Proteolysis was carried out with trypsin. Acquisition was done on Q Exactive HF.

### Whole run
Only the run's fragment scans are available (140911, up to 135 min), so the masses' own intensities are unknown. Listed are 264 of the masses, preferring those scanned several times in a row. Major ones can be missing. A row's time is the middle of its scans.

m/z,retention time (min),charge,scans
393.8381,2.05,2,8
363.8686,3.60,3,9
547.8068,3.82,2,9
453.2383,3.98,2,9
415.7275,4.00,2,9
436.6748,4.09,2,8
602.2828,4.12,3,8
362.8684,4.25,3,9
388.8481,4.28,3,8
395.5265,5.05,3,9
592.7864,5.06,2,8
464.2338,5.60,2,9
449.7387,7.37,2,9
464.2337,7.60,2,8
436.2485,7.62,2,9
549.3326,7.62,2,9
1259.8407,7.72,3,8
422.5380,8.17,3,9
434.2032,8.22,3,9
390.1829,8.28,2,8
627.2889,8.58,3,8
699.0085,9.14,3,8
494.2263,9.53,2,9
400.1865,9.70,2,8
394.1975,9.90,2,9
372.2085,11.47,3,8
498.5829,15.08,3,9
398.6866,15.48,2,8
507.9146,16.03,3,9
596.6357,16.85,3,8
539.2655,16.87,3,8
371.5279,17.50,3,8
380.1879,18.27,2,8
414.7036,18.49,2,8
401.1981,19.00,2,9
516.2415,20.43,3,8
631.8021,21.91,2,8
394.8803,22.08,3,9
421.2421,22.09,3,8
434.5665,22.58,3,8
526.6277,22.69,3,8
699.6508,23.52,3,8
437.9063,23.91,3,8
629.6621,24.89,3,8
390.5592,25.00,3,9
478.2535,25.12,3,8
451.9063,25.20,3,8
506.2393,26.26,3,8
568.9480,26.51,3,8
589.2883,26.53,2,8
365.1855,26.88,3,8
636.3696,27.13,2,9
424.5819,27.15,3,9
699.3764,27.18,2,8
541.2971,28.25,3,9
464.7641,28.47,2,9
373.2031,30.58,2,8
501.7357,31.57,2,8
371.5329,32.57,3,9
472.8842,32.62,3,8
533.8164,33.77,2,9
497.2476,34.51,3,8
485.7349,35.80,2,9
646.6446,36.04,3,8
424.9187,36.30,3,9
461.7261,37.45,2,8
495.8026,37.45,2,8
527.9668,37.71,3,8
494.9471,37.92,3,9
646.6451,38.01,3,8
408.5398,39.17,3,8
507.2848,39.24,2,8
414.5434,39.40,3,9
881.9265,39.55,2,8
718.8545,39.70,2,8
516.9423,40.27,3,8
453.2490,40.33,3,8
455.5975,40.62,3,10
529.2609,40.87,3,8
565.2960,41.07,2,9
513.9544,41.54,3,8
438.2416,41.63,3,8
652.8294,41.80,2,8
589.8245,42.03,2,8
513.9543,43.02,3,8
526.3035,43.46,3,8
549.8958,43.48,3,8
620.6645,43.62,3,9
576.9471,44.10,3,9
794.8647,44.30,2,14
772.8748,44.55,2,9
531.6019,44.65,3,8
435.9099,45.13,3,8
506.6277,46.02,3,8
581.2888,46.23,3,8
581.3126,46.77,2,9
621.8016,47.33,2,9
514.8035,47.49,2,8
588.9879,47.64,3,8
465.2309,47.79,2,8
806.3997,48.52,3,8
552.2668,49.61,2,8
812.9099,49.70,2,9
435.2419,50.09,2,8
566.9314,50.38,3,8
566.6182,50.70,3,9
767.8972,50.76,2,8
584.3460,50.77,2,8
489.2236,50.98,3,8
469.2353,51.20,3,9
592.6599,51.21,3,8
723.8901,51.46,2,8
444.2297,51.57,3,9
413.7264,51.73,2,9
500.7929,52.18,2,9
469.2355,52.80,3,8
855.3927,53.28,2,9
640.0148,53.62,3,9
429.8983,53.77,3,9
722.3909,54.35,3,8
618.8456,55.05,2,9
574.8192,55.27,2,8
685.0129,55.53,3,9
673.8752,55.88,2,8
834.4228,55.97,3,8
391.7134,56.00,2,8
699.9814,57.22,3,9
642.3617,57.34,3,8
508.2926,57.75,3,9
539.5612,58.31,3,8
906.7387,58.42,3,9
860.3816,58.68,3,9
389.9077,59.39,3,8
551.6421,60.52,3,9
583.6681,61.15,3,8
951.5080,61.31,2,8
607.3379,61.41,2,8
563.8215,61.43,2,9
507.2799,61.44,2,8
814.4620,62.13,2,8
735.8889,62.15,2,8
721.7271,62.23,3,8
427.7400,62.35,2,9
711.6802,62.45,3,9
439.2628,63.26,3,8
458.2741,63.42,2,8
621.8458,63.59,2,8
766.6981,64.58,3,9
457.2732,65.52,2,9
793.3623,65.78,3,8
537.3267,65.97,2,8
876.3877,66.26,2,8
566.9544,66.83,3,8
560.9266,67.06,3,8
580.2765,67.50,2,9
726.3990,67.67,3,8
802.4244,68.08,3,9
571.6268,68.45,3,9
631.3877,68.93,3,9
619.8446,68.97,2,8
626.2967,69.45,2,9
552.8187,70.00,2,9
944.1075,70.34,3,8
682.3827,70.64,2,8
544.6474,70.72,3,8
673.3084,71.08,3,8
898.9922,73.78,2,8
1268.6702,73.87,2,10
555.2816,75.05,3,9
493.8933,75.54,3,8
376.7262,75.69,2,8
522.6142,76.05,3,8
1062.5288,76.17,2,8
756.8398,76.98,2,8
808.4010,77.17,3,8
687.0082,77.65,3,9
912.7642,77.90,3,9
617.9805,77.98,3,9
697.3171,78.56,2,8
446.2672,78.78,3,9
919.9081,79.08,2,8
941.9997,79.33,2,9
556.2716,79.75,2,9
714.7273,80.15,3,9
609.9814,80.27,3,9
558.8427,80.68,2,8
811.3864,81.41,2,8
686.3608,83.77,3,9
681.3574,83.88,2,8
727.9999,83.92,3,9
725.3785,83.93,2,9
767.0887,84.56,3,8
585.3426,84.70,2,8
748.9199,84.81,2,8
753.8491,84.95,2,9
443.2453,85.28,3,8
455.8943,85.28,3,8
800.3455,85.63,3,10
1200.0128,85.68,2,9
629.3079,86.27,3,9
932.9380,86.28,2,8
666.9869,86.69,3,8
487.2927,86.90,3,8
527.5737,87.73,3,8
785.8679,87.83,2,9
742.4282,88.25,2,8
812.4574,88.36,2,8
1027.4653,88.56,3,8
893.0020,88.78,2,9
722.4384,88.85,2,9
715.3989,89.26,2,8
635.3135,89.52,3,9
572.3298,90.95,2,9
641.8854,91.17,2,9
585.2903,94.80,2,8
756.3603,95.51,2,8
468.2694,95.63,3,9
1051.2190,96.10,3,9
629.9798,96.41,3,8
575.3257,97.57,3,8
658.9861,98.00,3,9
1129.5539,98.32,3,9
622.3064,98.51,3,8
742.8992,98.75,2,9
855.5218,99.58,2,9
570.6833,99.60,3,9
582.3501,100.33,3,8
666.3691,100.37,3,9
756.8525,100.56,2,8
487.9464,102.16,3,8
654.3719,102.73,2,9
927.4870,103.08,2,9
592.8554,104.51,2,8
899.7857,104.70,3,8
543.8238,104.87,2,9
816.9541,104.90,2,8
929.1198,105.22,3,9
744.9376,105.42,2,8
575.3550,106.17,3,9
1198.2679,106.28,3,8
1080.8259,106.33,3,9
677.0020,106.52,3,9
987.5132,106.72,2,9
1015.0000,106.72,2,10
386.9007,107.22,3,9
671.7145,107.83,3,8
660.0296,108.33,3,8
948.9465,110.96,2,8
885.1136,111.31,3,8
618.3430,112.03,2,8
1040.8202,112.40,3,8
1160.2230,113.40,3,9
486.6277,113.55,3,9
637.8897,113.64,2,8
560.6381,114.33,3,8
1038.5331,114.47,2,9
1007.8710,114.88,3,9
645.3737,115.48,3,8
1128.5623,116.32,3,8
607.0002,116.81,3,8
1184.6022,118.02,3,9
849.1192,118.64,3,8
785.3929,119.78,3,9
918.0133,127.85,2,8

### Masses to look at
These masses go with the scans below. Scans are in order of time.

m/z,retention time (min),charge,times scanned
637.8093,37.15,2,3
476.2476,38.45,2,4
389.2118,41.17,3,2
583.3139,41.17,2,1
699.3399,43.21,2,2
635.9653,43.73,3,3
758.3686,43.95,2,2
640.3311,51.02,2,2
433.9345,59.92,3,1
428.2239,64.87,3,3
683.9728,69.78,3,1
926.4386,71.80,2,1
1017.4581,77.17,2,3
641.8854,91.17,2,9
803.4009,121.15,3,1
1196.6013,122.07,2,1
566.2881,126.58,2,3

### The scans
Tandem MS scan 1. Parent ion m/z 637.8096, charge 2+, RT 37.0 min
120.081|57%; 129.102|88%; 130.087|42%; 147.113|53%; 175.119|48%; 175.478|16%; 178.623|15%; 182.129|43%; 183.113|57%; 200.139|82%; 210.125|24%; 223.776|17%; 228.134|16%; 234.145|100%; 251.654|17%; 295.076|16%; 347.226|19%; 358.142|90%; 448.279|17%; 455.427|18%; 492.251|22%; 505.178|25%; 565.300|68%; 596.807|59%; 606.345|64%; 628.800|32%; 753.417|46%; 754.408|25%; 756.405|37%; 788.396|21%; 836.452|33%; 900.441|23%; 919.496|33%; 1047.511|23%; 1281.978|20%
Suggested sequence: QVM(ox)M(ox)FSATLSK (prob. 99%)
Labelled peaks:
120.081|57% <Imm-F>; 129.102|88% <y1-H2O>; 130.087|42% <y1-NH3>; 147.113|53% <y1>; 175.119|48% <?>; 175.478|16% <?>; 178.623|15% <?>; 182.129|43% <?>; 183.113|57% <?>; 200.139|82% <a2>; 210.125|24% <b2-H2O>; 223.776|17% <?>; 228.134|16% <b2>; 234.145|100% <y2>; 251.654|17% <?>; 295.076|16% <int. M(ox)M(ox)>; 347.226|19% <y3>; 358.142|90% <b3-NH3>; 448.279|17% <y4>; 455.427|18% <?>; 492.251|22% <?>; 505.178|25% <b4-NH3>; 565.300|68% <?>; 596.807|59% <?>; 606.345|64% <y6>; 628.800|32% <precursor-H2O²⁺>; 753.417|46% <y7>; 754.408|25% <?>; 756.405|37% <?>; 788.396|21% <?>; 836.452|33% <y8-CH4SO>; 900.441|23% <y8>; 919.496|33% <?>; 1047.511|23% <?>; 1281.978|20% <?>

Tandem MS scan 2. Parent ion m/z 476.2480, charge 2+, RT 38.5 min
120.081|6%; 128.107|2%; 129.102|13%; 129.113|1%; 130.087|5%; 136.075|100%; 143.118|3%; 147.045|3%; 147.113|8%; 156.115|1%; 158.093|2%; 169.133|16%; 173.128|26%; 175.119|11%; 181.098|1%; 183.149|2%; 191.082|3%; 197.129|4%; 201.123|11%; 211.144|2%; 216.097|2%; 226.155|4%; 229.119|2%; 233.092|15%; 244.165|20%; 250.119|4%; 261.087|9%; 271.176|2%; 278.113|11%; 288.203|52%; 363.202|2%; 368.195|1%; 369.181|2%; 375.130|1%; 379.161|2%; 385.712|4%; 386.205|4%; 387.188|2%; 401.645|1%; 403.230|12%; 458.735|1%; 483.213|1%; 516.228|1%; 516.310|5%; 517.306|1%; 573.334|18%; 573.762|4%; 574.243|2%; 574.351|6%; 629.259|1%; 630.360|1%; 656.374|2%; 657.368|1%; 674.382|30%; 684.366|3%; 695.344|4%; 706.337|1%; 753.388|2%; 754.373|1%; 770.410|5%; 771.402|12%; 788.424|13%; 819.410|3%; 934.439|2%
Suggested sequence: YNTGIDLR (prob. 99%)
Labelled peaks:
120.081|6% <?>; 128.107|2% <?>; 129.102|13% <?>; 129.113|1% <Imm-R>; 130.087|5% <?>; 136.075|100% <Imm-Y>; 143.118|3% <?>; 147.045|3% <?>; 147.113|8% <?>; 156.115|1% <?>; 158.093|2% <y1-NH3>; 169.133|16% <?>; 173.128|26% <?>; 175.119|11% <y1>; 181.098|1% <?>; 183.149|2% <?>; 191.082|3% <?>; 197.129|4% <?>; 201.123|11% <int. ID-CO>; 211.144|2% <?>; 216.097|2% <int. NT>; 226.155|4% <?>; 229.119|2% <int. ID>; 233.092|15% <?>; 244.165|20% <?>; 250.119|4% <a2>; 261.087|9% <b2-NH3>; 271.176|2% <y2-NH3>; 278.113|11% <b2>; 288.203|52% <y2>; 363.202|2% <?>; 368.195|1% <?>; 369.181|2% <?>; 375.130|1% <?>; 379.161|2% <b3>; 385.712|4% <y7-H2O²⁺>; 386.205|4% <y3-NH3>; 387.188|2% <int. TGID>; 401.645|1% <?>; 403.230|12% <y3>; 458.735|1% <?>; 483.213|1% <?>; 516.228|1% <?>; 516.310|5% <y4>; 517.306|1% <?>; 573.334|18% <y5>; 573.762|4% <?>; 574.243|2% <?>; 574.351|6% <?>; 629.259|1% <?>; 630.360|1% <?>; 656.374|2% <y6-H2O>; 657.368|1% <?>; 674.382|30% <y6>; 684.366|3% <?>; 695.344|4% <?>; 706.337|1% <?>; 753.388|2% <?>; 754.373|1% <?>; 770.410|5% <y7-H2O>; 771.402|12% <y7-NH3>; 788.424|13% <y7>; 819.410|3% <?>; 934.439|2% <?>

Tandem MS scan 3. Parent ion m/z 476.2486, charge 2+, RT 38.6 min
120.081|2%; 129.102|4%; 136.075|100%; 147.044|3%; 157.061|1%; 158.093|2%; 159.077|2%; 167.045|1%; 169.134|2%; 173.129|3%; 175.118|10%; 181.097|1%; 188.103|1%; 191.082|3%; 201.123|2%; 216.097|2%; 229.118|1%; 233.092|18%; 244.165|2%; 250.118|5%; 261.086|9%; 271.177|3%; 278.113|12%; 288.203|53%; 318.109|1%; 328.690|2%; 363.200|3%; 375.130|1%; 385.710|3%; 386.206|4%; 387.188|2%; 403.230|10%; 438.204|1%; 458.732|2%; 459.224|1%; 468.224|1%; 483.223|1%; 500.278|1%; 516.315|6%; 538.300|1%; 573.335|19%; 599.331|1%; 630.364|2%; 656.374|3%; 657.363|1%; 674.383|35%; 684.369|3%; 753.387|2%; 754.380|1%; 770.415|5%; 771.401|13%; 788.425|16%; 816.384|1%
Same precursor as scan 2 and at about the same time. Shared peaks include that scan's b2, y1, y2, y3, y4, y5, y6 and y7.
Suggested sequence: YNTGIDLR (prob. 99%)
Labelled peaks:
120.081|2% <?>; 129.102|4% <?>; 136.075|100% <Imm-Y>; 147.044|3% <?>; 157.061|1% <?>; 158.093|2% <y1-NH3>; 159.077|2% <int. TG>; 167.045|1% <?>; 169.134|2% <?>; 173.129|3% <?>; 175.118|10% <y1>; 181.097|1% <?>; 188.103|1% <int. NT-CO>; 191.082|3% <?>; 201.123|2% <int. ID-CO>; 216.097|2% <int. NT>; 229.118|1% <int. ID>; 233.092|18% <?>; 244.165|2% <?>; 250.118|5% <a2>; 261.086|9% <b2-NH3>; 271.177|3% <y2-NH3>; 278.113|12% <b2>; 288.203|53% <y2>; 318.109|1% <?>; 328.690|2% <y6-H2O²⁺>; 363.200|3% <?>; 375.130|1% <?>; 385.710|3% <y7-H2O²⁺>; 386.206|4% <y3-NH3>; 387.188|2% <int. TGID>; 403.230|10% <y3>; 438.204|1% <?>; 458.732|2% <?>; 459.224|1% <?>; 468.224|1% <?>; 483.223|1% <?>; 500.278|1% <?>; 516.315|6% <y4>; 538.300|1% <?>; 573.335|19% <y5>; 599.331|1% <?>; 630.364|2% <?>; 656.374|3% <y6-H2O>; 657.363|1% <?>; 674.383|35% <y6>; 684.369|3% <?>; 753.387|2% <?>; 754.380|1% <?>; 770.415|5% <y7-H2O>; 771.401|13% <y7-NH3>; 788.425|16% <y7>; 816.384|1% <?>

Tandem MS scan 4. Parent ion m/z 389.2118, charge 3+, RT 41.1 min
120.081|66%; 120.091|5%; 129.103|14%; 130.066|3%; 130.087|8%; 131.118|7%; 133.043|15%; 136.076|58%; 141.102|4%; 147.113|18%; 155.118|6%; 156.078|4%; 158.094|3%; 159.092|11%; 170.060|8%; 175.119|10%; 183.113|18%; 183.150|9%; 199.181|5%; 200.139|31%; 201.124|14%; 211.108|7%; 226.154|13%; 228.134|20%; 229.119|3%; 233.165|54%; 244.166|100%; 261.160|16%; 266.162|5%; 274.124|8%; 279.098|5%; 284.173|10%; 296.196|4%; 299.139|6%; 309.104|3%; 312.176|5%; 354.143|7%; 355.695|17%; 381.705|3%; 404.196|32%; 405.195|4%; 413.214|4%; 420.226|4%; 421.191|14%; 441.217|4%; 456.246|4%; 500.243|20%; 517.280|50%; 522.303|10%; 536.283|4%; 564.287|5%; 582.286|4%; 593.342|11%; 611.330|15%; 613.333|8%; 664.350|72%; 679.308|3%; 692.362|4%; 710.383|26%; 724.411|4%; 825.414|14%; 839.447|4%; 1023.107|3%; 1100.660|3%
Suggested sequence: LNIDPLSEHK (prob. 99%)
Labelled peaks:
120.081|66% <?>; 120.091|5% <?>; 129.103|14% <y1-H2O>; 130.066|3% <?>; 130.087|8% <y1-NH3>; 131.118|7% <?>; 133.043|15% <?>; 136.076|58% <?>; 141.102|4% <?>; 147.113|18% <y1>; 155.118|6% <?>; 156.078|4% <?>; 158.094|3% <?>; 159.092|11% <?>; 170.060|8% <?>; 175.119|10% <?>; 183.113|18% <?>; 183.150|9% <?>; 199.181|5% <?>; 200.139|31% <a2>; 201.124|14% <?>; 211.108|7% <b2-NH3>; 226.154|13% <?>; 228.134|20% <b2>; 229.119|3% <?>; 233.165|54% <?>; 244.166|100% <?>; 261.160|16% <?>; 266.162|5% <y2-H2O>; 274.124|8% <?>; 279.098|5% <?>; 284.173|10% <y2>; 296.196|4% <?>; 299.139|6% <?>; 309.104|3% <?>; 312.176|5% <?>; 354.143|7% <int. SEH>; 355.695|17% <y6²⁺>; 381.705|3% <?>; 404.196|32% <?>; 405.195|4% <?>; 413.214|4% <y3>; 420.226|4% <?>; 421.191|14% <?>; 441.217|4% <?>; 456.246|4% <b4>; 500.243|20% <y4>; 517.280|50% <?>; 522.303|10% <?>; 536.283|4% <?>; 564.287|5% <?>; 582.286|4% <?>; 593.342|11% <?>; 611.330|15% <?>; 613.333|8% <y5>; 664.350|72% <?>; 679.308|3% <?>; 692.362|4% <?>; 710.383|26% <y6>; 724.411|4% <?>; 825.414|14% <y7>; 839.447|4% <?>; 1023.107|3% <?>; 1100.660|3% <?>

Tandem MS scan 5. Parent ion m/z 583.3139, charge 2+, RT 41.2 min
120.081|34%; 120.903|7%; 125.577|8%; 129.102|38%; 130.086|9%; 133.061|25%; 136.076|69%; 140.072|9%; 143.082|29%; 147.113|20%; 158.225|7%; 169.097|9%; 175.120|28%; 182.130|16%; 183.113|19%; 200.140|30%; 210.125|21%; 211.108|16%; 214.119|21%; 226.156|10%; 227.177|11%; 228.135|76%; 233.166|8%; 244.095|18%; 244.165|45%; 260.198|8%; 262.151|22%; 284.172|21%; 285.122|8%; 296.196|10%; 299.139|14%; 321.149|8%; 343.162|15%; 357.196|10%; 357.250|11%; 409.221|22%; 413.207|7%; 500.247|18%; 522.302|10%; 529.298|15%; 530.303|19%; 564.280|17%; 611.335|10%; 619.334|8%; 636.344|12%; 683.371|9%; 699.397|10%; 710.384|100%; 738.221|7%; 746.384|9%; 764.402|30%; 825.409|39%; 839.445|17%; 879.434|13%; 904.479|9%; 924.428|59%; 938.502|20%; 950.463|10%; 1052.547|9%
Same neutral mass as scan 4, in a different charge state and at about the same time. The peaks in common include scan 4's b2, y1, y2, y4, y6 and y7.
Suggested sequence: LNIDPLSEHK (prob. 99%)
Labelled peaks:
120.081|34% <?>; 120.903|7% <?>; 125.577|8% <?>; 129.102|38% <y1-H2O>; 130.086|9% <y1-NH3>; 133.061|25% <?>; 136.076|69% <?>; 140.072|9% <?>; 143.082|29% <?>; 147.113|20% <y1>; 158.225|7% <?>; 169.097|9% <?>; 175.120|28% <?>; 182.130|16% <?>; 183.113|19% <?>; 200.140|30% <a2>; 210.125|21% <b2-H2O>; 211.108|16% <b2-NH3>; 214.119|21% <?>; 226.156|10% <?>; 227.177|11% <?>; 228.135|76% <b2>; 233.166|8% <?>; 244.095|18% <?>; 244.165|45% <?>; 260.198|8% <?>; 262.151|22% <?>; 284.172|21% <y2>; 285.122|8% <?>; 296.196|10% <?>; 299.139|14% <?>; 321.149|8% <?>; 343.162|15% <int. NID>; 357.196|10% <?>; 357.250|11% <?>; 409.221|22% <?>; 413.207|7% <int. DPLS>; 500.247|18% <y4>; 522.302|10% <?>; 529.298|15% <?>; 530.303|19% <?>; 564.280|17% <int. PLSEH>; 611.335|10% <?>; 619.334|8% <?>; 636.344|12% <?>; 683.371|9% <?>; 699.397|10% <?>; 710.384|100% <y6>; 738.221|7% <?>; 746.384|9% <?>; 764.402|30% <?>; 825.409|39% <y7>; 839.445|17% <?>; 879.434|13% <?>; 904.479|9% <?>; 924.428|59% <?>; 938.502|20% <y8>; 950.463|10% <?>; 1052.547|9% <y9>

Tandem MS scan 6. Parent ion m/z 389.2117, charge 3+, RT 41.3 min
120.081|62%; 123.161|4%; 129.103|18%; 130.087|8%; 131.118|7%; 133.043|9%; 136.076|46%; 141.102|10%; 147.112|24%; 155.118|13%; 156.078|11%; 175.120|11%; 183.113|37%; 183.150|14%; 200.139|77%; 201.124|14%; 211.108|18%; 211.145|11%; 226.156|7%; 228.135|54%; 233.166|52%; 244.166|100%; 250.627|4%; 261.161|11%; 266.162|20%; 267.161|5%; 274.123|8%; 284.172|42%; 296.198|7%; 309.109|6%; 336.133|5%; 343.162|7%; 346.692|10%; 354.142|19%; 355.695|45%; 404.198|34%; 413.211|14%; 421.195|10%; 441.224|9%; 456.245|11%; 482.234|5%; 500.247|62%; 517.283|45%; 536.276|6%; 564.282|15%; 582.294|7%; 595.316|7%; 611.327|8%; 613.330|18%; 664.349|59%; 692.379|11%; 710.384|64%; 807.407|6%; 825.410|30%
Same neutral mass as scan 5, at another charge and at about the same time. Recurring here: scan 5's b2, y1, y2, y4, y6 and y7.
Suggested sequence: LNIDPLSEHK (prob. 99%)
Labelled peaks:
120.081|62% <?>; 123.161|4% <?>; 129.103|18% <y1-H2O>; 130.087|8% <y1-NH3>; 131.118|7% <?>; 133.043|9% <?>; 136.076|46% <?>; 141.102|10% <?>; 147.112|24% <y1>; 155.118|13% <?>; 156.078|11% <?>; 175.120|11% <?>; 183.113|37% <int. LS-H2O>; 183.150|14% <int. PL-CO>; 200.139|77% <a2>; 201.124|14% <int. LS>; 211.108|18% <b2-NH3>; 211.145|11% <int. PL>; 226.156|7% <?>; 228.135|54% <b2>; 233.166|52% <?>; 244.166|100% <?>; 250.627|4% <y4²⁺>; 261.161|11% <?>; 266.162|20% <y2-H2O>; 267.161|5% <?>; 274.123|8% <?>; 284.172|42% <y2>; 296.198|7% <?>; 309.109|6% <?>; 336.133|5% <?>; 343.162|7% <int. NID>; 346.692|10% <y6-H2O²⁺>; 354.142|19% <int. SEH>; 355.695|45% <y6²⁺>; 404.198|34% <?>; 413.211|14% <y3>; 421.195|10% <?>; 441.224|9% <?>; 456.245|11% <b4>; 482.234|5% <y4-H2O>; 500.247|62% <y4>; 517.283|45% <?>; 536.276|6% <b5-NH3>; 564.282|15% <?>; 582.294|7% <?>; 595.316|7% <y5-H2O>; 611.327|8% <?>; 613.330|18% <y5>; 664.349|59% <?>; 692.379|11% <y6-H2O>; 710.384|64% <y6>; 807.407|6% <y7-H2O>; 825.410|30% <y7>

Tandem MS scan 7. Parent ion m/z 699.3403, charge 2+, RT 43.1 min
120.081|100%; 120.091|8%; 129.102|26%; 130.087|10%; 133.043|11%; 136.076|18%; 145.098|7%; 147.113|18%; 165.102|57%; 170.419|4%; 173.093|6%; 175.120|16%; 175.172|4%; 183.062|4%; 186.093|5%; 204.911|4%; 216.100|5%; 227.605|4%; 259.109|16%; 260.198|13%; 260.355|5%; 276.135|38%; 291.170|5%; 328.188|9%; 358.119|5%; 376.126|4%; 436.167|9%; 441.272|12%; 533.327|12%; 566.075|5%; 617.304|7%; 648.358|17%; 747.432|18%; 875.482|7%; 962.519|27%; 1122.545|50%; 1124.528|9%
Suggested sequence: FQC(cam)SQVDSSVLK (prob. 99%)
Labelled peaks:
120.081|100% <Imm-F>; 120.091|8% <?>; 129.102|26% <y1-H2O>; 130.087|10% <y1-NH3>; 133.043|11% <Imm-C(cam)>; 136.076|18% <?>; 145.098|7% <?>; 147.113|18% <y1>; 165.102|57% <?>; 170.419|4% <?>; 173.093|6% <?>; 175.120|16% <?>; 175.172|4% <?>; 183.062|4% <?>; 186.093|5% <?>; 204.911|4% <?>; 216.100|5% <int. SQ>; 227.605|4% <?>; 259.109|16% <b2-NH3>; 260.198|13% <y2>; 260.355|5% <?>; 276.135|38% <b2>; 291.170|5% <?>; 328.188|9% <?>; 358.119|5% <?>; 376.126|4% <?>; 436.167|9% <b3>; 441.272|12% <?>; 533.327|12% <y5>; 566.075|5% <?>; 617.304|7% <?>; 648.358|17% <y6>; 747.432|18% <y7>; 875.482|7% <y8>; 962.519|27% <y9>; 1122.545|50% <y10>; 1124.528|9% <?>

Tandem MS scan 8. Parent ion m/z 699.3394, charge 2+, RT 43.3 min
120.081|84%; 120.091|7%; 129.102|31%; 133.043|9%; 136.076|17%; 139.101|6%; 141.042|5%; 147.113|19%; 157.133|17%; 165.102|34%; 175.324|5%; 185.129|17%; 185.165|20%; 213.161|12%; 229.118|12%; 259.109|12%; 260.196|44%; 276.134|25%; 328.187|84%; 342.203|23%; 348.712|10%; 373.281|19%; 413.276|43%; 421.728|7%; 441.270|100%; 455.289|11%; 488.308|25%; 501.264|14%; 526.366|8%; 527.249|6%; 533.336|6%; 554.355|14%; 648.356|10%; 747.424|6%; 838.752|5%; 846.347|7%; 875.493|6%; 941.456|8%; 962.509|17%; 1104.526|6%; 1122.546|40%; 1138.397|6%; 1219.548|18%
Same precursor as scan 7 and at about the same time. Recurring here: scan 7's b2, y1, y2, y6, y7, y9 and y10.
Suggested sequence: FQC(cam)SQVDSSVLK (prob. 99%)
Labelled peaks:
120.081|84% <Imm-F>; 120.091|7% <?>; 129.102|31% <y1-H2O>; 133.043|9% <Imm-C(cam)>; 136.076|17% <?>; 139.101|6% <?>; 141.042|5% <?>; 147.113|19% <y1>; 157.133|17% <?>; 165.102|34% <?>; 175.324|5% <?>; 185.129|17% <?>; 185.165|20% <?>; 213.161|12% <?>; 229.118|12% <?>; 259.109|12% <b2-NH3>; 260.196|44% <y2>; 276.134|25% <b2>; 328.187|84% <?>; 342.203|23% <?>; 348.712|10% <?>; 373.281|19% <?>; 413.276|43% <?>; 421.728|7% <?>; 441.270|100% <?>; 455.289|11% <?>; 488.308|25% <?>; 501.264|14% <?>; 526.366|8% <?>; 527.249|6% <?>; 533.336|6% <?>; 554.355|14% <?>; 648.356|10% <y6>; 747.424|6% <y7>; 838.752|5% <?>; 846.347|7% <?>; 875.493|6% <?>; 941.456|8% <?>; 962.509|17% <y9>; 1104.526|6% <y10-H2O>; 1122.546|40% <y10>; 1138.397|6% <?>; 1219.548|18% <?>

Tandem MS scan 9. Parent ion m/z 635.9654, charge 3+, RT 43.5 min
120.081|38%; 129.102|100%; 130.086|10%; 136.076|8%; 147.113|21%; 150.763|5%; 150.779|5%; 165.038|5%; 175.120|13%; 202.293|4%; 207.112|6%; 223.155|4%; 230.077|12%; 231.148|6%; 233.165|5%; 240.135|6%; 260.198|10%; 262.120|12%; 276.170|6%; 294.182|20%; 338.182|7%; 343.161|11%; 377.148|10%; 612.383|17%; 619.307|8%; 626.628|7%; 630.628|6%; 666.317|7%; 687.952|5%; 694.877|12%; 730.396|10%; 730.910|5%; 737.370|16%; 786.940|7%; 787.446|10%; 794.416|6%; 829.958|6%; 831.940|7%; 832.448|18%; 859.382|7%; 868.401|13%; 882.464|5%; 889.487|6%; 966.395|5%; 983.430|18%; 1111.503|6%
Suggested sequence: KFDEFQKDMAAQEYR (prob. 99%)
Labelled peaks:
120.081|38% <Imm-F>; 129.102|100% <?>; 130.086|10% <?>; 136.076|8% <Imm-Y>; 147.113|21% <?>; 150.763|5% <?>; 150.779|5% <?>; 165.038|5% <?>; 175.120|13% <y1>; 202.293|4% <?>; 207.112|6% <?>; 223.155|4% <?>; 230.077|12% <?>; 231.148|6% <?>; 233.165|5% <?>; 240.135|6% <?>; 260.198|10% <?>; 262.120|12% <?>; 276.170|6% <b2>; 294.182|20% <?>; 338.182|7% <y2>; 343.161|11% <?>; 377.148|10% <?>; 612.383|17% <?>; 619.307|8% <?>; 626.628|7% <?>; 630.628|6% <?>; 666.317|7% <y5>; 687.952|5% <?>; 694.877|12% <?>; 730.396|10% <?>; 730.910|5% <?>; 737.370|16% <y6>; 786.940|7% <?>; 787.446|10% <?>; 794.416|6% <?>; 829.958|6% <?>; 831.940|7% <?>; 832.448|18% <?>; 859.382|7% <?>; 868.401|13% <y7>; 882.464|5% <?>; 889.487|6% <?>; 966.395|5% <y8-NH3>; 983.430|18% <y8>; 1111.503|6% <y9>

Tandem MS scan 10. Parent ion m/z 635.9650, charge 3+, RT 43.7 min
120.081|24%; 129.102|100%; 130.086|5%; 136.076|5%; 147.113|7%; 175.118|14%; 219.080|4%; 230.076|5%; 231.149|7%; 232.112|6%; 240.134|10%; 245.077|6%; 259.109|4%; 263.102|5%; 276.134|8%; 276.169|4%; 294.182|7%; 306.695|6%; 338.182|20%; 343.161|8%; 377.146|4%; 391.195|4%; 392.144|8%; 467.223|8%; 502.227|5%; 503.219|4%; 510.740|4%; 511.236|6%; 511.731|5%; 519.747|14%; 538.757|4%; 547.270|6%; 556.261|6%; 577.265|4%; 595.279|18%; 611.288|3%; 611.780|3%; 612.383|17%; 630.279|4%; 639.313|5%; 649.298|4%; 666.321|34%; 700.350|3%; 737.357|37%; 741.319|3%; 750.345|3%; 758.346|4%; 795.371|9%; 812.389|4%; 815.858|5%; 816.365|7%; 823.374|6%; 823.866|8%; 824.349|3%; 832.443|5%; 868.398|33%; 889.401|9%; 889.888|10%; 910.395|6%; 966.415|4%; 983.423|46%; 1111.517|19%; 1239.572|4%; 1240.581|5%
Same precursor as scan 9 and at about the same time. Shared peaks include that scan's b2, y1, y2, y5, y6, y7, y8 and y9.
Suggested sequence: KFDEFQKDMAAQEYR (prob. 99%)
Labelled peaks:
120.081|24% <Imm-F>; 129.102|100% <?>; 130.086|5% <?>; 136.076|5% <Imm-Y>; 147.113|7% <?>; 175.118|14% <y1>; 219.080|4% <?>; 230.076|5% <?>; 231.149|7% <?>; 232.112|6% <?>; 240.134|10% <?>; 245.077|6% <int. DE>; 259.109|4% <?>; 263.102|5% <int. FD>; 276.134|8% <int. FQ>; 276.169|4% <b2>; 294.182|7% <?>; 306.695|6% <?>; 338.182|20% <y2>; 343.161|8% <?>; 377.146|4% <?>; 391.195|4% <b3>; 392.144|8% <int. FDE>; 467.223|8% <y3>; 502.227|5% <b4-H2O>; 503.219|4% <b4-NH3>; 510.740|4% <b8-H2O²⁺>; 511.236|6% <b8-NH3²⁺>; 511.731|5% <?>; 519.747|14% <b8²⁺>; 538.757|4% <?>; 547.270|6% <?>; 556.261|6% <y9²⁺>; 577.265|4% <y4-H2O>; 595.279|18% <y4>; 611.288|3% <y10-H2O²⁺>; 611.780|3% <b10-H2O²⁺>; 612.383|17% <?>; 630.279|4% <precursor-NH3³⁺>; 639.313|5% <?>; 649.298|4% <b5-H2O>; 666.321|34% <y5>; 700.350|3% <?>; 737.357|37% <y6>; 741.319|3% <?>; 750.345|3% <?>; 758.346|4% <y12²⁺>; 795.371|9% <b6>; 812.389|4% <?>; 815.858|5% <y13²⁺>; 816.365|7% <y13²⁺ iso1>; 823.374|6% <?>; 823.866|8% <?>; 824.349|3% <?>; 832.443|5% <?>; 868.398|33% <y7>; 889.401|9% <y14²⁺>; 889.888|10% <?>; 910.395|6% <?>; 966.415|4% <?>; 983.423|46% <y8>; 1111.517|19% <y9>; 1239.572|4% <y10>; 1240.581|5% <b10>

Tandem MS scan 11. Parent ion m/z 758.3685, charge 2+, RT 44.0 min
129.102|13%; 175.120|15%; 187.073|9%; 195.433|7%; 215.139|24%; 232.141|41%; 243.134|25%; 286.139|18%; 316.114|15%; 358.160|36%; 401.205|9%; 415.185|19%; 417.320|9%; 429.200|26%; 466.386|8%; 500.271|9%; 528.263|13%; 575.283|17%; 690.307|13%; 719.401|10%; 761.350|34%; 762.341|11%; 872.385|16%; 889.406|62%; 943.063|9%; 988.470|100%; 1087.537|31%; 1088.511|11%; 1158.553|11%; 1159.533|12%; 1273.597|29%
Suggested sequence: IEDAVVQADEVDGR (prob. 99%)
Labelled peaks:
129.102|13% <?>; 175.120|15% <y1>; 187.073|9% <int. DA>; 195.433|7% <?>; 215.139|24% <a2>; 232.141|41% <y2>; 243.134|25% <b2>; 286.139|18% <int. DAV>; 316.114|15% <int. EDA>; 358.160|36% <b3>; 401.205|9% <a4>; 415.185|19% <int. EDAV>; 417.320|9% <?>; 429.200|26% <b4>; 466.386|8% <?>; 500.271|9% <a5>; 528.263|13% <b5>; 575.283|17% <y5>; 690.307|13% <y6>; 719.401|10% <?>; 761.350|34% <y7>; 762.341|11% <?>; 872.385|16% <y8-NH3>; 889.406|62% <y8>; 943.063|9% <?>; 988.470|100% <y9>; 1087.537|31% <y10>; 1088.511|11% <?>; 1158.553|11% <y11>; 1159.533|12% <?>; 1273.597|29% <y12>

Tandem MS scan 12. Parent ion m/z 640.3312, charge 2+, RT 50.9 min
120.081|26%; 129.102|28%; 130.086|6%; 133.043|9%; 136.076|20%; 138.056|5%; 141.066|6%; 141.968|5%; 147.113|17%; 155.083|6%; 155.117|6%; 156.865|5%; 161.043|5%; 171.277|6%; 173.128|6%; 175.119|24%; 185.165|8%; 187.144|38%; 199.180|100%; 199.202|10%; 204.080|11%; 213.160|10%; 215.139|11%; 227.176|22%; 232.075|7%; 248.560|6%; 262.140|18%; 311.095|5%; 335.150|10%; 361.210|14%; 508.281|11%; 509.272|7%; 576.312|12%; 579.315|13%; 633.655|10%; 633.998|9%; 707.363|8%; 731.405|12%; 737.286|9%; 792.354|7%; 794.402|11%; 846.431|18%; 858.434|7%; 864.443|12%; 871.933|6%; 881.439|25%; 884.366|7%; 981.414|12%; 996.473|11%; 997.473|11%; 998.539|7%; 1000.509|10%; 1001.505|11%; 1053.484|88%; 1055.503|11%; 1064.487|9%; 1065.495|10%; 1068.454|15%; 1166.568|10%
Suggested sequence: LLGDSSQAFVDK (prob. 99%)
Labelled peaks:
120.081|26% <Imm-F>; 129.102|28% <y1-H2O>; 130.086|6% <y1-NH3>; 133.043|9% <?>; 136.076|20% <?>; 138.056|5% <?>; 141.066|6% <?>; 141.968|5% <?>; 147.113|17% <y1>; 155.083|6% <?>; 155.117|6% <?>; 156.865|5% <?>; 161.043|5% <?>; 171.277|6% <?>; 173.128|6% <?>; 175.119|24% <?>; 185.165|8% <?>; 187.144|38% <?>; 199.180|100% <a2>; 199.202|10% <?>; 204.080|11% <?>; 213.160|10% <?>; 215.139|11% <?>; 227.176|22% <b2>; 232.075|7% <?>; 248.560|6% <?>; 262.140|18% <y2>; 311.095|5% <?>; 335.150|10% <?>; 361.210|14% <y3>; 508.281|11% <y4>; 509.272|7% <?>; 576.312|12% <?>; 579.315|13% <y5>; 633.655|10% <?>; 633.998|9% <?>; 707.363|8% <y6>; 731.405|12% <?>; 737.286|9% <?>; 792.354|7% <?>; 794.402|11% <y7>; 846.431|18% <?>; 858.434|7% <?>; 864.443|12% <?>; 871.933|6% <?>; 881.439|25% <y8>; 884.366|7% <?>; 981.414|12% <?>; 996.473|11% <y9>; 997.473|11% <y9 iso1>; 998.539|7% <?>; 1000.509|10% <b10-H2O>; 1001.505|11% <b10-NH3>; 1053.484|88% <y10>; 1055.503|11% <?>; 1064.487|9% <?>; 1065.495|10% <?>; 1068.454|15% <?>; 1166.568|10% <y11>

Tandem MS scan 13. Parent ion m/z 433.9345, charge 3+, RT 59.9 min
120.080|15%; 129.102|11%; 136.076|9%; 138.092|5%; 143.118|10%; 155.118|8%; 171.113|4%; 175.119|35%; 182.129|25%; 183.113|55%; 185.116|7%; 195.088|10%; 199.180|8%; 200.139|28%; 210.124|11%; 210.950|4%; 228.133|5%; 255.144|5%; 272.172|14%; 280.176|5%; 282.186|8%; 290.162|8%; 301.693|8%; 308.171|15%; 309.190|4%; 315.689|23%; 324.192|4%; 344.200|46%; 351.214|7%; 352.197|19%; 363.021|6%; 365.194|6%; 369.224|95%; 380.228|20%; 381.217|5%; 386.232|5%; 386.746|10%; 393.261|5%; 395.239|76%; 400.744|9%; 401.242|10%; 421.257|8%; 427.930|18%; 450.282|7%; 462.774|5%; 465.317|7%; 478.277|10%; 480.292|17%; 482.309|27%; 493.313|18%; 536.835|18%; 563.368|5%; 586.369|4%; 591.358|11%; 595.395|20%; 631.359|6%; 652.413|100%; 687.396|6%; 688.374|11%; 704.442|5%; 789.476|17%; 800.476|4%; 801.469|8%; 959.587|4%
Suggested sequence: QVLGIHGLIPPR (prob. 99%)
Labelled peaks:
120.080|15% <?>; 129.102|11% <?>; 136.076|9% <?>; 138.092|5% <?>; 143.118|10% <int. LG-CO>; 155.118|8% <?>; 171.113|4% <int. LG>; 175.119|35% <y1>; 182.129|25% <?>; 183.113|55% <?>; 185.116|7% <y3²⁺>; 195.088|10% <int. HG>; 199.180|8% <?>; 200.139|28% <a2>; 210.124|11% <b2-H2O>; 210.950|4% <?>; 228.133|5% <b2>; 255.144|5% <y2-NH3>; 272.172|14% <y2>; 280.176|5% <?>; 282.186|8% <?>; 290.162|8% <?>; 301.693|8% <?>; 308.171|15% <int. GIH>; 309.190|4% <?>; 315.689|23% <b6-H2O²⁺>; 324.192|4% <b3-NH3>; 344.200|46% <b7-H2O²⁺>; 351.214|7% <y3-H2O>; 352.197|19% <y3-NH3>; 363.021|6% <?>; 365.194|6% <int. GIHG>; 369.224|95% <y3>; 380.228|20% <b4-H2O>; 381.217|5% <b4-NH3>; 386.232|5% <?>; 386.746|10% <?>; 393.261|5% <?>; 395.239|76% <y7²⁺>; 400.744|9% <b8-H2O²⁺>; 401.242|10% <?>; 421.257|8% <int. LGIH>; 427.930|18% <precursor-H2O³⁺>; 450.282|7% <?>; 462.774|5% <?>; 465.317|7% <?>; 478.277|10% <?>; 480.292|17% <y9²⁺>; 482.309|27% <y4>; 493.313|18% <b5-H2O>; 536.835|18% <y10²⁺>; 563.368|5% <?>; 586.369|4% <y11²⁺>; 591.358|11% <?>; 595.395|20% <y5>; 631.359|6% <b6-NH3>; 652.413|100% <y6>; 687.396|6% <b7-H2O>; 688.374|11% <b7-NH3>; 704.442|5% <?>; 789.476|17% <y7>; 800.476|4% <b8-H2O>; 801.469|8% <b8-NH3>; 959.587|4% <y9>

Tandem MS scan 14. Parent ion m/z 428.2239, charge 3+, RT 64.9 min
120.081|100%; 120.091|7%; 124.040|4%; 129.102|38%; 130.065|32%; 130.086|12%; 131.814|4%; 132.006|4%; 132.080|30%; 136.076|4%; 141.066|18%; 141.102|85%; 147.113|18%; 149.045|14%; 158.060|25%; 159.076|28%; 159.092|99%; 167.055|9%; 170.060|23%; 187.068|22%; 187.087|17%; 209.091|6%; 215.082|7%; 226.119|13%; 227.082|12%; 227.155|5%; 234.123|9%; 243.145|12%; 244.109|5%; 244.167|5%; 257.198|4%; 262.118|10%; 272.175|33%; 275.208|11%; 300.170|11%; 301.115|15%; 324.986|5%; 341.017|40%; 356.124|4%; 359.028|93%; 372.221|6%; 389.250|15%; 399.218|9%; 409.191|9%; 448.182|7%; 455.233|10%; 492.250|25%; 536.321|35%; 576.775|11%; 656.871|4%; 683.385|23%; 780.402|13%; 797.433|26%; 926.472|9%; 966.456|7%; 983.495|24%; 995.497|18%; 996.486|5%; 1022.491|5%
Suggested sequence: LWGENFFNKK (prob. 99%)
Labelled peaks:
120.081|100% <Imm-F>; 120.091|7% <?>; 124.040|4% <?>; 129.102|38% <y1-H2O>; 130.065|32% <?>; 130.086|12% <y1-NH3>; 131.814|4% <?>; 132.006|4% <?>; 132.080|30% <?>; 136.076|4% <?>; 141.066|18% <?>; 141.102|85% <?>; 147.113|18% <y1>; 149.045|14% <?>; 158.060|25% <?>; 159.076|28% <?>; 159.092|99% <Imm-W>; 167.055|9% <?>; 170.060|23% <?>; 187.068|22% <?>; 187.087|17% <?>; 209.091|6% <?>; 215.082|7% <?>; 226.119|13% <?>; 227.082|12% <?>; 227.155|5% <?>; 234.123|9% <int. NF-CO>; 243.145|12% <int. NK>; 244.109|5% <int. WG>; 244.167|5% <?>; 257.198|4% <y2-H2O>; 262.118|10% <int. NF>; 272.175|33% <a2>; 275.208|11% <y2>; 300.170|11% <b2>; 301.115|15% <int. GEN>; 324.986|5% <?>; 341.017|40% <?>; 356.124|4% <?>; 359.028|93% <?>; 372.221|6% <y3-NH3>; 389.250|15% <y3>; 399.218|9% <y6²⁺>; 409.191|9% <?>; 448.182|7% <int. GENF>; 455.233|10% <?>; 492.250|25% <y8²⁺>; 536.321|35% <y4>; 576.775|11% <y9-NH3²⁺>; 656.871|4% <?>; 683.385|23% <y5>; 780.402|13% <y6-NH3>; 797.433|26% <y6>; 926.472|9% <y7>; 966.456|7% <?>; 983.495|24% <y8>; 995.497|18% <?>; 996.486|5% <?>; 1022.491|5% <?>

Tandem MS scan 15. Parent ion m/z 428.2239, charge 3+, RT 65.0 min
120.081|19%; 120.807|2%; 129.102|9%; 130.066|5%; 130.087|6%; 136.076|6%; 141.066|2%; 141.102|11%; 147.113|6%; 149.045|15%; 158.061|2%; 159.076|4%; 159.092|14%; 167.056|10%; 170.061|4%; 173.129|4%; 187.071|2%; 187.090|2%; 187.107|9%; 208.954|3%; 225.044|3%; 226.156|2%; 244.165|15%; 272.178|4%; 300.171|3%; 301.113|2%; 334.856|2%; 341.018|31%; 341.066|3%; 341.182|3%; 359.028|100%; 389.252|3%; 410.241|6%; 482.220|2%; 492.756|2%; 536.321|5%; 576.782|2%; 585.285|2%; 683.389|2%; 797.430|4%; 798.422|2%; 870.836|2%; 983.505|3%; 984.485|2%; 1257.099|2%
The same precursor as scan 14 and at about the same time. Shared peaks include that scan's b2, y1, y3, y4, y5, y6 and y8.
Suggested sequence: LWGENFFNKK (prob. 99%)
Labelled peaks:
120.081|19% <Imm-F>; 120.807|2% <?>; 129.102|9% <y1-H2O>; 130.066|5% <?>; 130.087|6% <y1-NH3>; 136.076|6% <?>; 141.066|2% <?>; 141.102|11% <?>; 147.113|6% <y1>; 149.045|15% <?>; 158.061|2% <?>; 159.076|4% <?>; 159.092|14% <Imm-W>; 167.056|10% <?>; 170.061|4% <?>; 173.129|4% <?>; 187.071|2% <?>; 187.090|2% <?>; 187.107|9% <?>; 208.954|3% <?>; 225.044|3% <?>; 226.156|2% <?>; 244.165|15% <?>; 272.178|4% <a2>; 300.171|3% <b2>; 301.113|2% <int. GEN>; 334.856|2% <?>; 341.018|31% <?>; 341.066|3% <?>; 341.182|3% <?>; 359.028|100% <?>; 389.252|3% <y3>; 410.241|6% <?>; 482.220|2% <?>; 492.756|2% <?>; 536.321|5% <y4>; 576.782|2% <y9-NH3²⁺>; 585.285|2% <y9²⁺>; 683.389|2% <y5>; 797.430|4% <y6>; 798.422|2% <?>; 870.836|2% <?>; 983.505|3% <y8>; 984.485|2% <?>; 1257.099|2% <?>

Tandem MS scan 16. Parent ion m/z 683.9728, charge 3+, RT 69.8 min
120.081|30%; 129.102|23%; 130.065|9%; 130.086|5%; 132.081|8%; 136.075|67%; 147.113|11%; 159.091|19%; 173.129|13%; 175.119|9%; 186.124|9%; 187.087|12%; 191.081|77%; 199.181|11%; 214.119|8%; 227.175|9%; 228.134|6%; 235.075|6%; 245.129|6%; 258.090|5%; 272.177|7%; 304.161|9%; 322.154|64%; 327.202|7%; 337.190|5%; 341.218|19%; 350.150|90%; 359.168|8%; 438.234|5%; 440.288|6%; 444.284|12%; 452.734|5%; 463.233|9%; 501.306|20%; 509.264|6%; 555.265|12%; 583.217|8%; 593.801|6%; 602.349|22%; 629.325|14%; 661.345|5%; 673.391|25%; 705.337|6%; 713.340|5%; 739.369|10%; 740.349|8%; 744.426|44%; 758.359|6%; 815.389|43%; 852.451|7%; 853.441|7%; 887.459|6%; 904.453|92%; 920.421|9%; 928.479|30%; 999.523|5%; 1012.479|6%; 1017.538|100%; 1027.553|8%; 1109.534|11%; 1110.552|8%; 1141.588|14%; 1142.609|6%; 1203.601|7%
Suggested sequence: SM(ox)QGYPFNPC(cam)LTEAQYK (prob. 99%)
Labelled peaks:
120.081|30% <Imm-F>; 129.102|23% <y1-H2O>; 130.065|9% <?>; 130.086|5% <y1-NH3>; 132.081|8% <?>; 136.075|67% <Imm-Y>; 147.113|11% <y1>; 159.091|19% <?>; 173.129|13% <?>; 175.119|9% <?>; 186.124|9% <?>; 187.087|12% <?>; 191.081|77% <?>; 199.181|11% <?>; 214.119|8% <?>; 227.175|9% <?>; 228.134|6% <?>; 235.075|6% <b2>; 245.129|6% <?>; 258.090|5% <?>; 272.177|7% <?>; 304.161|9% <?>; 322.154|64% <?>; 327.202|7% <?>; 337.190|5% <?>; 341.218|19% <?>; 350.150|90% <?>; 359.168|8% <?>; 438.234|5% <y3>; 440.288|6% <?>; 444.284|12% <?>; 452.734|5% <?>; 463.233|9% <?>; 501.306|20% <?>; 509.264|6% <y4>; 555.265|12% <y9²⁺>; 583.217|8% <b5>; 593.801|6% <?>; 602.349|22% <?>; 629.325|14% <?>; 661.345|5% <?>; 673.391|25% <?>; 705.337|6% <?>; 713.340|5% <?>; 739.369|10% <y6>; 740.349|8% <?>; 744.426|44% <?>; 758.359|6% <?>; 815.389|43% <?>; 852.451|7% <y7>; 853.441|7% <?>; 887.459|6% <?>; 904.453|92% <?>; 920.421|9% <?>; 928.479|30% <?>; 999.523|5% <?>; 1012.479|6% <y8>; 1017.538|100% <?>; 1027.553|8% <?>; 1109.534|11% <y9>; 1110.552|8% <?>; 1141.588|14% <?>; 1142.609|6% <?>; 1203.601|7% <?>

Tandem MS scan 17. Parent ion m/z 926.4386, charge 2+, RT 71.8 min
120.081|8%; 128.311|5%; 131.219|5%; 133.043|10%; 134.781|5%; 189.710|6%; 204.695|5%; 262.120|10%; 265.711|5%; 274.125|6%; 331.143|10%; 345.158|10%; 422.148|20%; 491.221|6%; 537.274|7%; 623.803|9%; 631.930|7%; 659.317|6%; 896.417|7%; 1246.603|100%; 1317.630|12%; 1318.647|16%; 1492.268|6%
Suggested sequence: FNC(cam)LAPGPVETEGAFSR (prob. 90%)
Labelled peaks:
120.081|8% <Imm-F>; 128.311|5% <?>; 131.219|5% <?>; 133.043|10% <Imm-C(cam)>; 134.781|5% <?>; 189.710|6% <?>; 204.695|5% <?>; 262.120|10% <b2>; 265.711|5% <?>; 274.125|6% <?>; 331.143|10% <?>; 345.158|10% <int. C(cam)LA>; 422.148|20% <b3>; 491.221|6% <?>; 537.274|7% <y5>; 623.803|9% <y12²⁺>; 631.930|7% <?>; 659.317|6% <y13²⁺>; 896.417|7% <y8>; 1246.603|100% <y12>; 1317.630|12% <y13>; 1318.647|16% <?>; 1492.268|6% <?>

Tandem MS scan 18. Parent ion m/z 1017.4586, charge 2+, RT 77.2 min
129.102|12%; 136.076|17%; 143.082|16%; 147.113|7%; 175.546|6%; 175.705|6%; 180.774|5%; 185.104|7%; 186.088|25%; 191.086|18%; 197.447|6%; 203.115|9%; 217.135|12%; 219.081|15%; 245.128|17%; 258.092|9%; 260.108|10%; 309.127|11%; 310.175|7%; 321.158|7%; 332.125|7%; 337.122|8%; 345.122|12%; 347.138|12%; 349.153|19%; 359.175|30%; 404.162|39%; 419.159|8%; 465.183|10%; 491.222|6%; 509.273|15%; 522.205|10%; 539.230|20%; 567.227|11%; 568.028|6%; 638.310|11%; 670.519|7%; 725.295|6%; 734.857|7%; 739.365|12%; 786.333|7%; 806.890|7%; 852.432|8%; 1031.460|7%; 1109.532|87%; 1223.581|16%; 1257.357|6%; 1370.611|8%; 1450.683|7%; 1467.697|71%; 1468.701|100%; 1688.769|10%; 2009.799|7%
Against scan 16, this peptide measures about 15.99 Da lighter. Shared peaks include that scan's y1, y4, y6 and y9. Moved by the same mass: that scan's b2 to 219.08, b5 to 567.23.
Suggested sequence: SMQGYPFNPC(cam)LTEAQYK (prob. 99%)
Labelled peaks:
129.102|12% <y1-H2O>; 136.076|17% <Imm-Y>; 143.082|16% <?>; 147.113|7% <y1>; 175.546|6% <?>; 175.705|6% <?>; 180.774|5% <?>; 185.104|7% <?>; 186.088|25% <int. QG>; 191.086|18% <a2>; 197.447|6% <?>; 203.115|9% <?>; 217.135|12% <int. PF-CO>; 219.081|15% <b2>; 245.128|17% <int. PF>; 258.092|9% <int. PC(cam)>; 260.108|10% <int. MQ>; 309.127|11% <?>; 310.175|7% <y2>; 321.158|7% <?>; 332.125|7% <?>; 337.122|8% <?>; 345.122|12% <?>; 347.138|12% <b3>; 349.153|19% <int. QGY>; 359.175|30% <?>; 404.162|39% <b4>; 419.159|8% <?>; 465.183|10% <?>; 491.222|6% <?>; 509.273|15% <y4>; 522.205|10% <?>; 539.230|20% <a5>; 567.227|11% <b5>; 568.028|6% <?>; 638.310|11% <y5>; 670.519|7% <?>; 725.295|6% <?>; 734.857|7% <?>; 739.365|12% <y6>; 786.333|7% <?>; 806.890|7% <y13-H2O²⁺>; 852.432|8% <?>; 1031.460|7% <?>; 1109.532|87% <y9>; 1223.581|16% <y10>; 1257.357|6% <?>; 1370.611|8% <?>; 1450.683|7% <y12-NH3>; 1467.697|71% <y12>; 1468.701|100% <y12 iso1>; 1688.769|10% <?>; 2009.799|7% <?>

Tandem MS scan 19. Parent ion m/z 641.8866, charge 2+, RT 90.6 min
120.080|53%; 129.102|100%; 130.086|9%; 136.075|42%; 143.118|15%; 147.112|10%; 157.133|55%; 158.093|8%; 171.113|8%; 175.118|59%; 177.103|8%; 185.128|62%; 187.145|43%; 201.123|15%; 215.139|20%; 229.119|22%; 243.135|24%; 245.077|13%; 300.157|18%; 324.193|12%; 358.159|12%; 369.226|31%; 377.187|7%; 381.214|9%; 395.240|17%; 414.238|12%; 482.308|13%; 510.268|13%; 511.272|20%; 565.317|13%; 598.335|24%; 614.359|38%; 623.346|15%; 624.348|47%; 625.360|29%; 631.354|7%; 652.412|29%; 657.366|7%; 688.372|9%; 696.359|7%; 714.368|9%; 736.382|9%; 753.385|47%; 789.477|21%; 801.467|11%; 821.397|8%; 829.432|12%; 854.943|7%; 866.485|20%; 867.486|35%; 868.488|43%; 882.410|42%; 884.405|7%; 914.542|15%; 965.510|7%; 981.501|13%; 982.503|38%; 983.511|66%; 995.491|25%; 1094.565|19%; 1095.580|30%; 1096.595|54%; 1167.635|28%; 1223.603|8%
Relative to scan 13, the neutral mass is about 17.02 Da lighter. Shared peaks include scan 13's y1, y3, y4, y6, y7 and y7²⁺.
Suggested sequence: (pyro)-QVLGIHGLIPPR (prob. 99%)
Labelled peaks:
120.080|53% <?>; 129.102|100% <?>; 130.086|9% <?>; 136.075|42% <?>; 143.118|15% <?>; 147.112|10% <?>; 157.133|55% <?>; 158.093|8% <y1-NH3>; 171.113|8% <?>; 175.118|59% <y1>; 177.103|8% <?>; 185.128|62% <?>; 187.145|43% <?>; 201.123|15% <?>; 215.139|20% <?>; 229.119|22% <?>; 243.135|24% <?>; 245.077|13% <?>; 300.157|18% <?>; 324.193|12% <b3>; 358.159|12% <?>; 369.226|31% <y3>; 377.187|7% <?>; 381.214|9% <b4>; 395.240|17% <y7²⁺>; 414.238|12% <?>; 482.308|13% <y4>; 510.268|13% <?>; 511.272|20% <?>; 565.317|13% <?>; 598.335|24% <?>; 614.359|38% <?>; 623.346|15% <?>; 624.348|47% <?>; 625.360|29% <?>; 631.354|7% <b6>; 652.412|29% <y6>; 657.366|7% <?>; 688.372|9% <b7>; 696.359|7% <?>; 714.368|9% <?>; 736.382|9% <?>; 753.385|47% <?>; 789.477|21% <y7>; 801.467|11% <b8>; 821.397|8% <?>; 829.432|12% <?>; 854.943|7% <?>; 866.485|20% <?>; 867.486|35% <?>; 868.488|43% <?>; 882.410|42% <?>; 884.405|7% <?>; 914.542|15% <b9>; 965.510|7% <?>; 981.501|13% <?>; 982.503|38% <?>; 983.511|66% <?>; 995.491|25% <?>; 1094.565|19% <?>; 1095.580|30% <?>; 1096.595|54% <?>; 1167.635|28% <?>; 1223.603|8% <?>
Likely also present: TLKDELEVIEGMKFDR/3 at m/z 641.67, with b2 215.14, b7 829.43, y7 882.41, y8 995.49, y9 1094.57, y10 1223.60

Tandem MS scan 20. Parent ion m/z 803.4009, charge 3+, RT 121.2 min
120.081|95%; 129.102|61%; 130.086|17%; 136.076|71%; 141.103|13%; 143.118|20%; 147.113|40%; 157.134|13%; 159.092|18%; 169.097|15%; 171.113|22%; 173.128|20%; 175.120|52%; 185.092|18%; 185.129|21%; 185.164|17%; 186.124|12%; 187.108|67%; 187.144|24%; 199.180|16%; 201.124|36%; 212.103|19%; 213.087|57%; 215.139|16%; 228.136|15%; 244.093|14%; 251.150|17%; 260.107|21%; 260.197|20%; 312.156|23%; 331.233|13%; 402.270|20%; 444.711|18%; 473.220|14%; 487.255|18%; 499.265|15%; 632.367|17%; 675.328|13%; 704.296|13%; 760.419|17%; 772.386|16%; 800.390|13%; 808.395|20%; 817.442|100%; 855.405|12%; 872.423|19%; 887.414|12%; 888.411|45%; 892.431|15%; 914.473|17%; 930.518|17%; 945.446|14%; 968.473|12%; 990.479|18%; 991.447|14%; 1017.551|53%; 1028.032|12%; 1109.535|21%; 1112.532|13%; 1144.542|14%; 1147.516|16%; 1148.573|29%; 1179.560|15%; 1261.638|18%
Suggested sequence: not identified

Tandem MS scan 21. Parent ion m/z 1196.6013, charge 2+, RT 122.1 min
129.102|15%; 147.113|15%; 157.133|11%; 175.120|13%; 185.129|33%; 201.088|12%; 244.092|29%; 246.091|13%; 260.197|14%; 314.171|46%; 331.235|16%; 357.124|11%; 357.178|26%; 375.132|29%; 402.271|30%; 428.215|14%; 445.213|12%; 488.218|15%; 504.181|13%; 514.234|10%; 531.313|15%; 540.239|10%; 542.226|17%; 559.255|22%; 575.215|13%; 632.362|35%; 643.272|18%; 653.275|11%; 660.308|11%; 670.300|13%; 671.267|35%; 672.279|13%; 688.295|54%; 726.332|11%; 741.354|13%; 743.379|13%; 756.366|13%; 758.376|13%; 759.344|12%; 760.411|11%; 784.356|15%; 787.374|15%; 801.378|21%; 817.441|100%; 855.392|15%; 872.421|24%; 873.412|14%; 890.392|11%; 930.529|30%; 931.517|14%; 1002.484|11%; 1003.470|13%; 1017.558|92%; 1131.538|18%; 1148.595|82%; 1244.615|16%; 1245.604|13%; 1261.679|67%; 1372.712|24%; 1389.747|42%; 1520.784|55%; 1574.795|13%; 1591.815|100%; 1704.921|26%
Suggested sequence: unknown

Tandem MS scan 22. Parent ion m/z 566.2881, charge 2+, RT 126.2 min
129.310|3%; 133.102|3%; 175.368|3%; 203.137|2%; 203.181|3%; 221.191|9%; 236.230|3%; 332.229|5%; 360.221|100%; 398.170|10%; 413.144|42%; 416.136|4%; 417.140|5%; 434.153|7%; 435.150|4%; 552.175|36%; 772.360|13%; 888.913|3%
Suggested sequence: not identified

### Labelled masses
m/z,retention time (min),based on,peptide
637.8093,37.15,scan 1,QVM(ox)M(ox)FSATLSK
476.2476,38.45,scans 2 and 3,YNTGIDLR
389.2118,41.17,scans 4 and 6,LNIDPLSEHK
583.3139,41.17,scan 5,LNIDPLSEHK
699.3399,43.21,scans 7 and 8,FQC(cam)SQVDSSVLK
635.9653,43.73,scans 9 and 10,KFDEFQKDMAAQEYR
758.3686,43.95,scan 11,IEDAVVQADEVDGR
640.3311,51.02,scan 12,LLGDSSQAFVDK
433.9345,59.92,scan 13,QVLGIHGLIPPR
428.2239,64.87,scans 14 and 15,LWGENFFNKK
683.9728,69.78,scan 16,SM(ox)QGYPFNPC(cam)LTEAQYK
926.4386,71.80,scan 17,FNC(cam)LAPGPVETEGAFSR
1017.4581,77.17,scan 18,SMQGYPFNPC(cam)LTEAQYK
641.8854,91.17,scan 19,(pyro)-QVLGIHGLIPPR
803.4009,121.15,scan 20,unlabelled
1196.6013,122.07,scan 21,unlabelled
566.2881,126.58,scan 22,unlabelled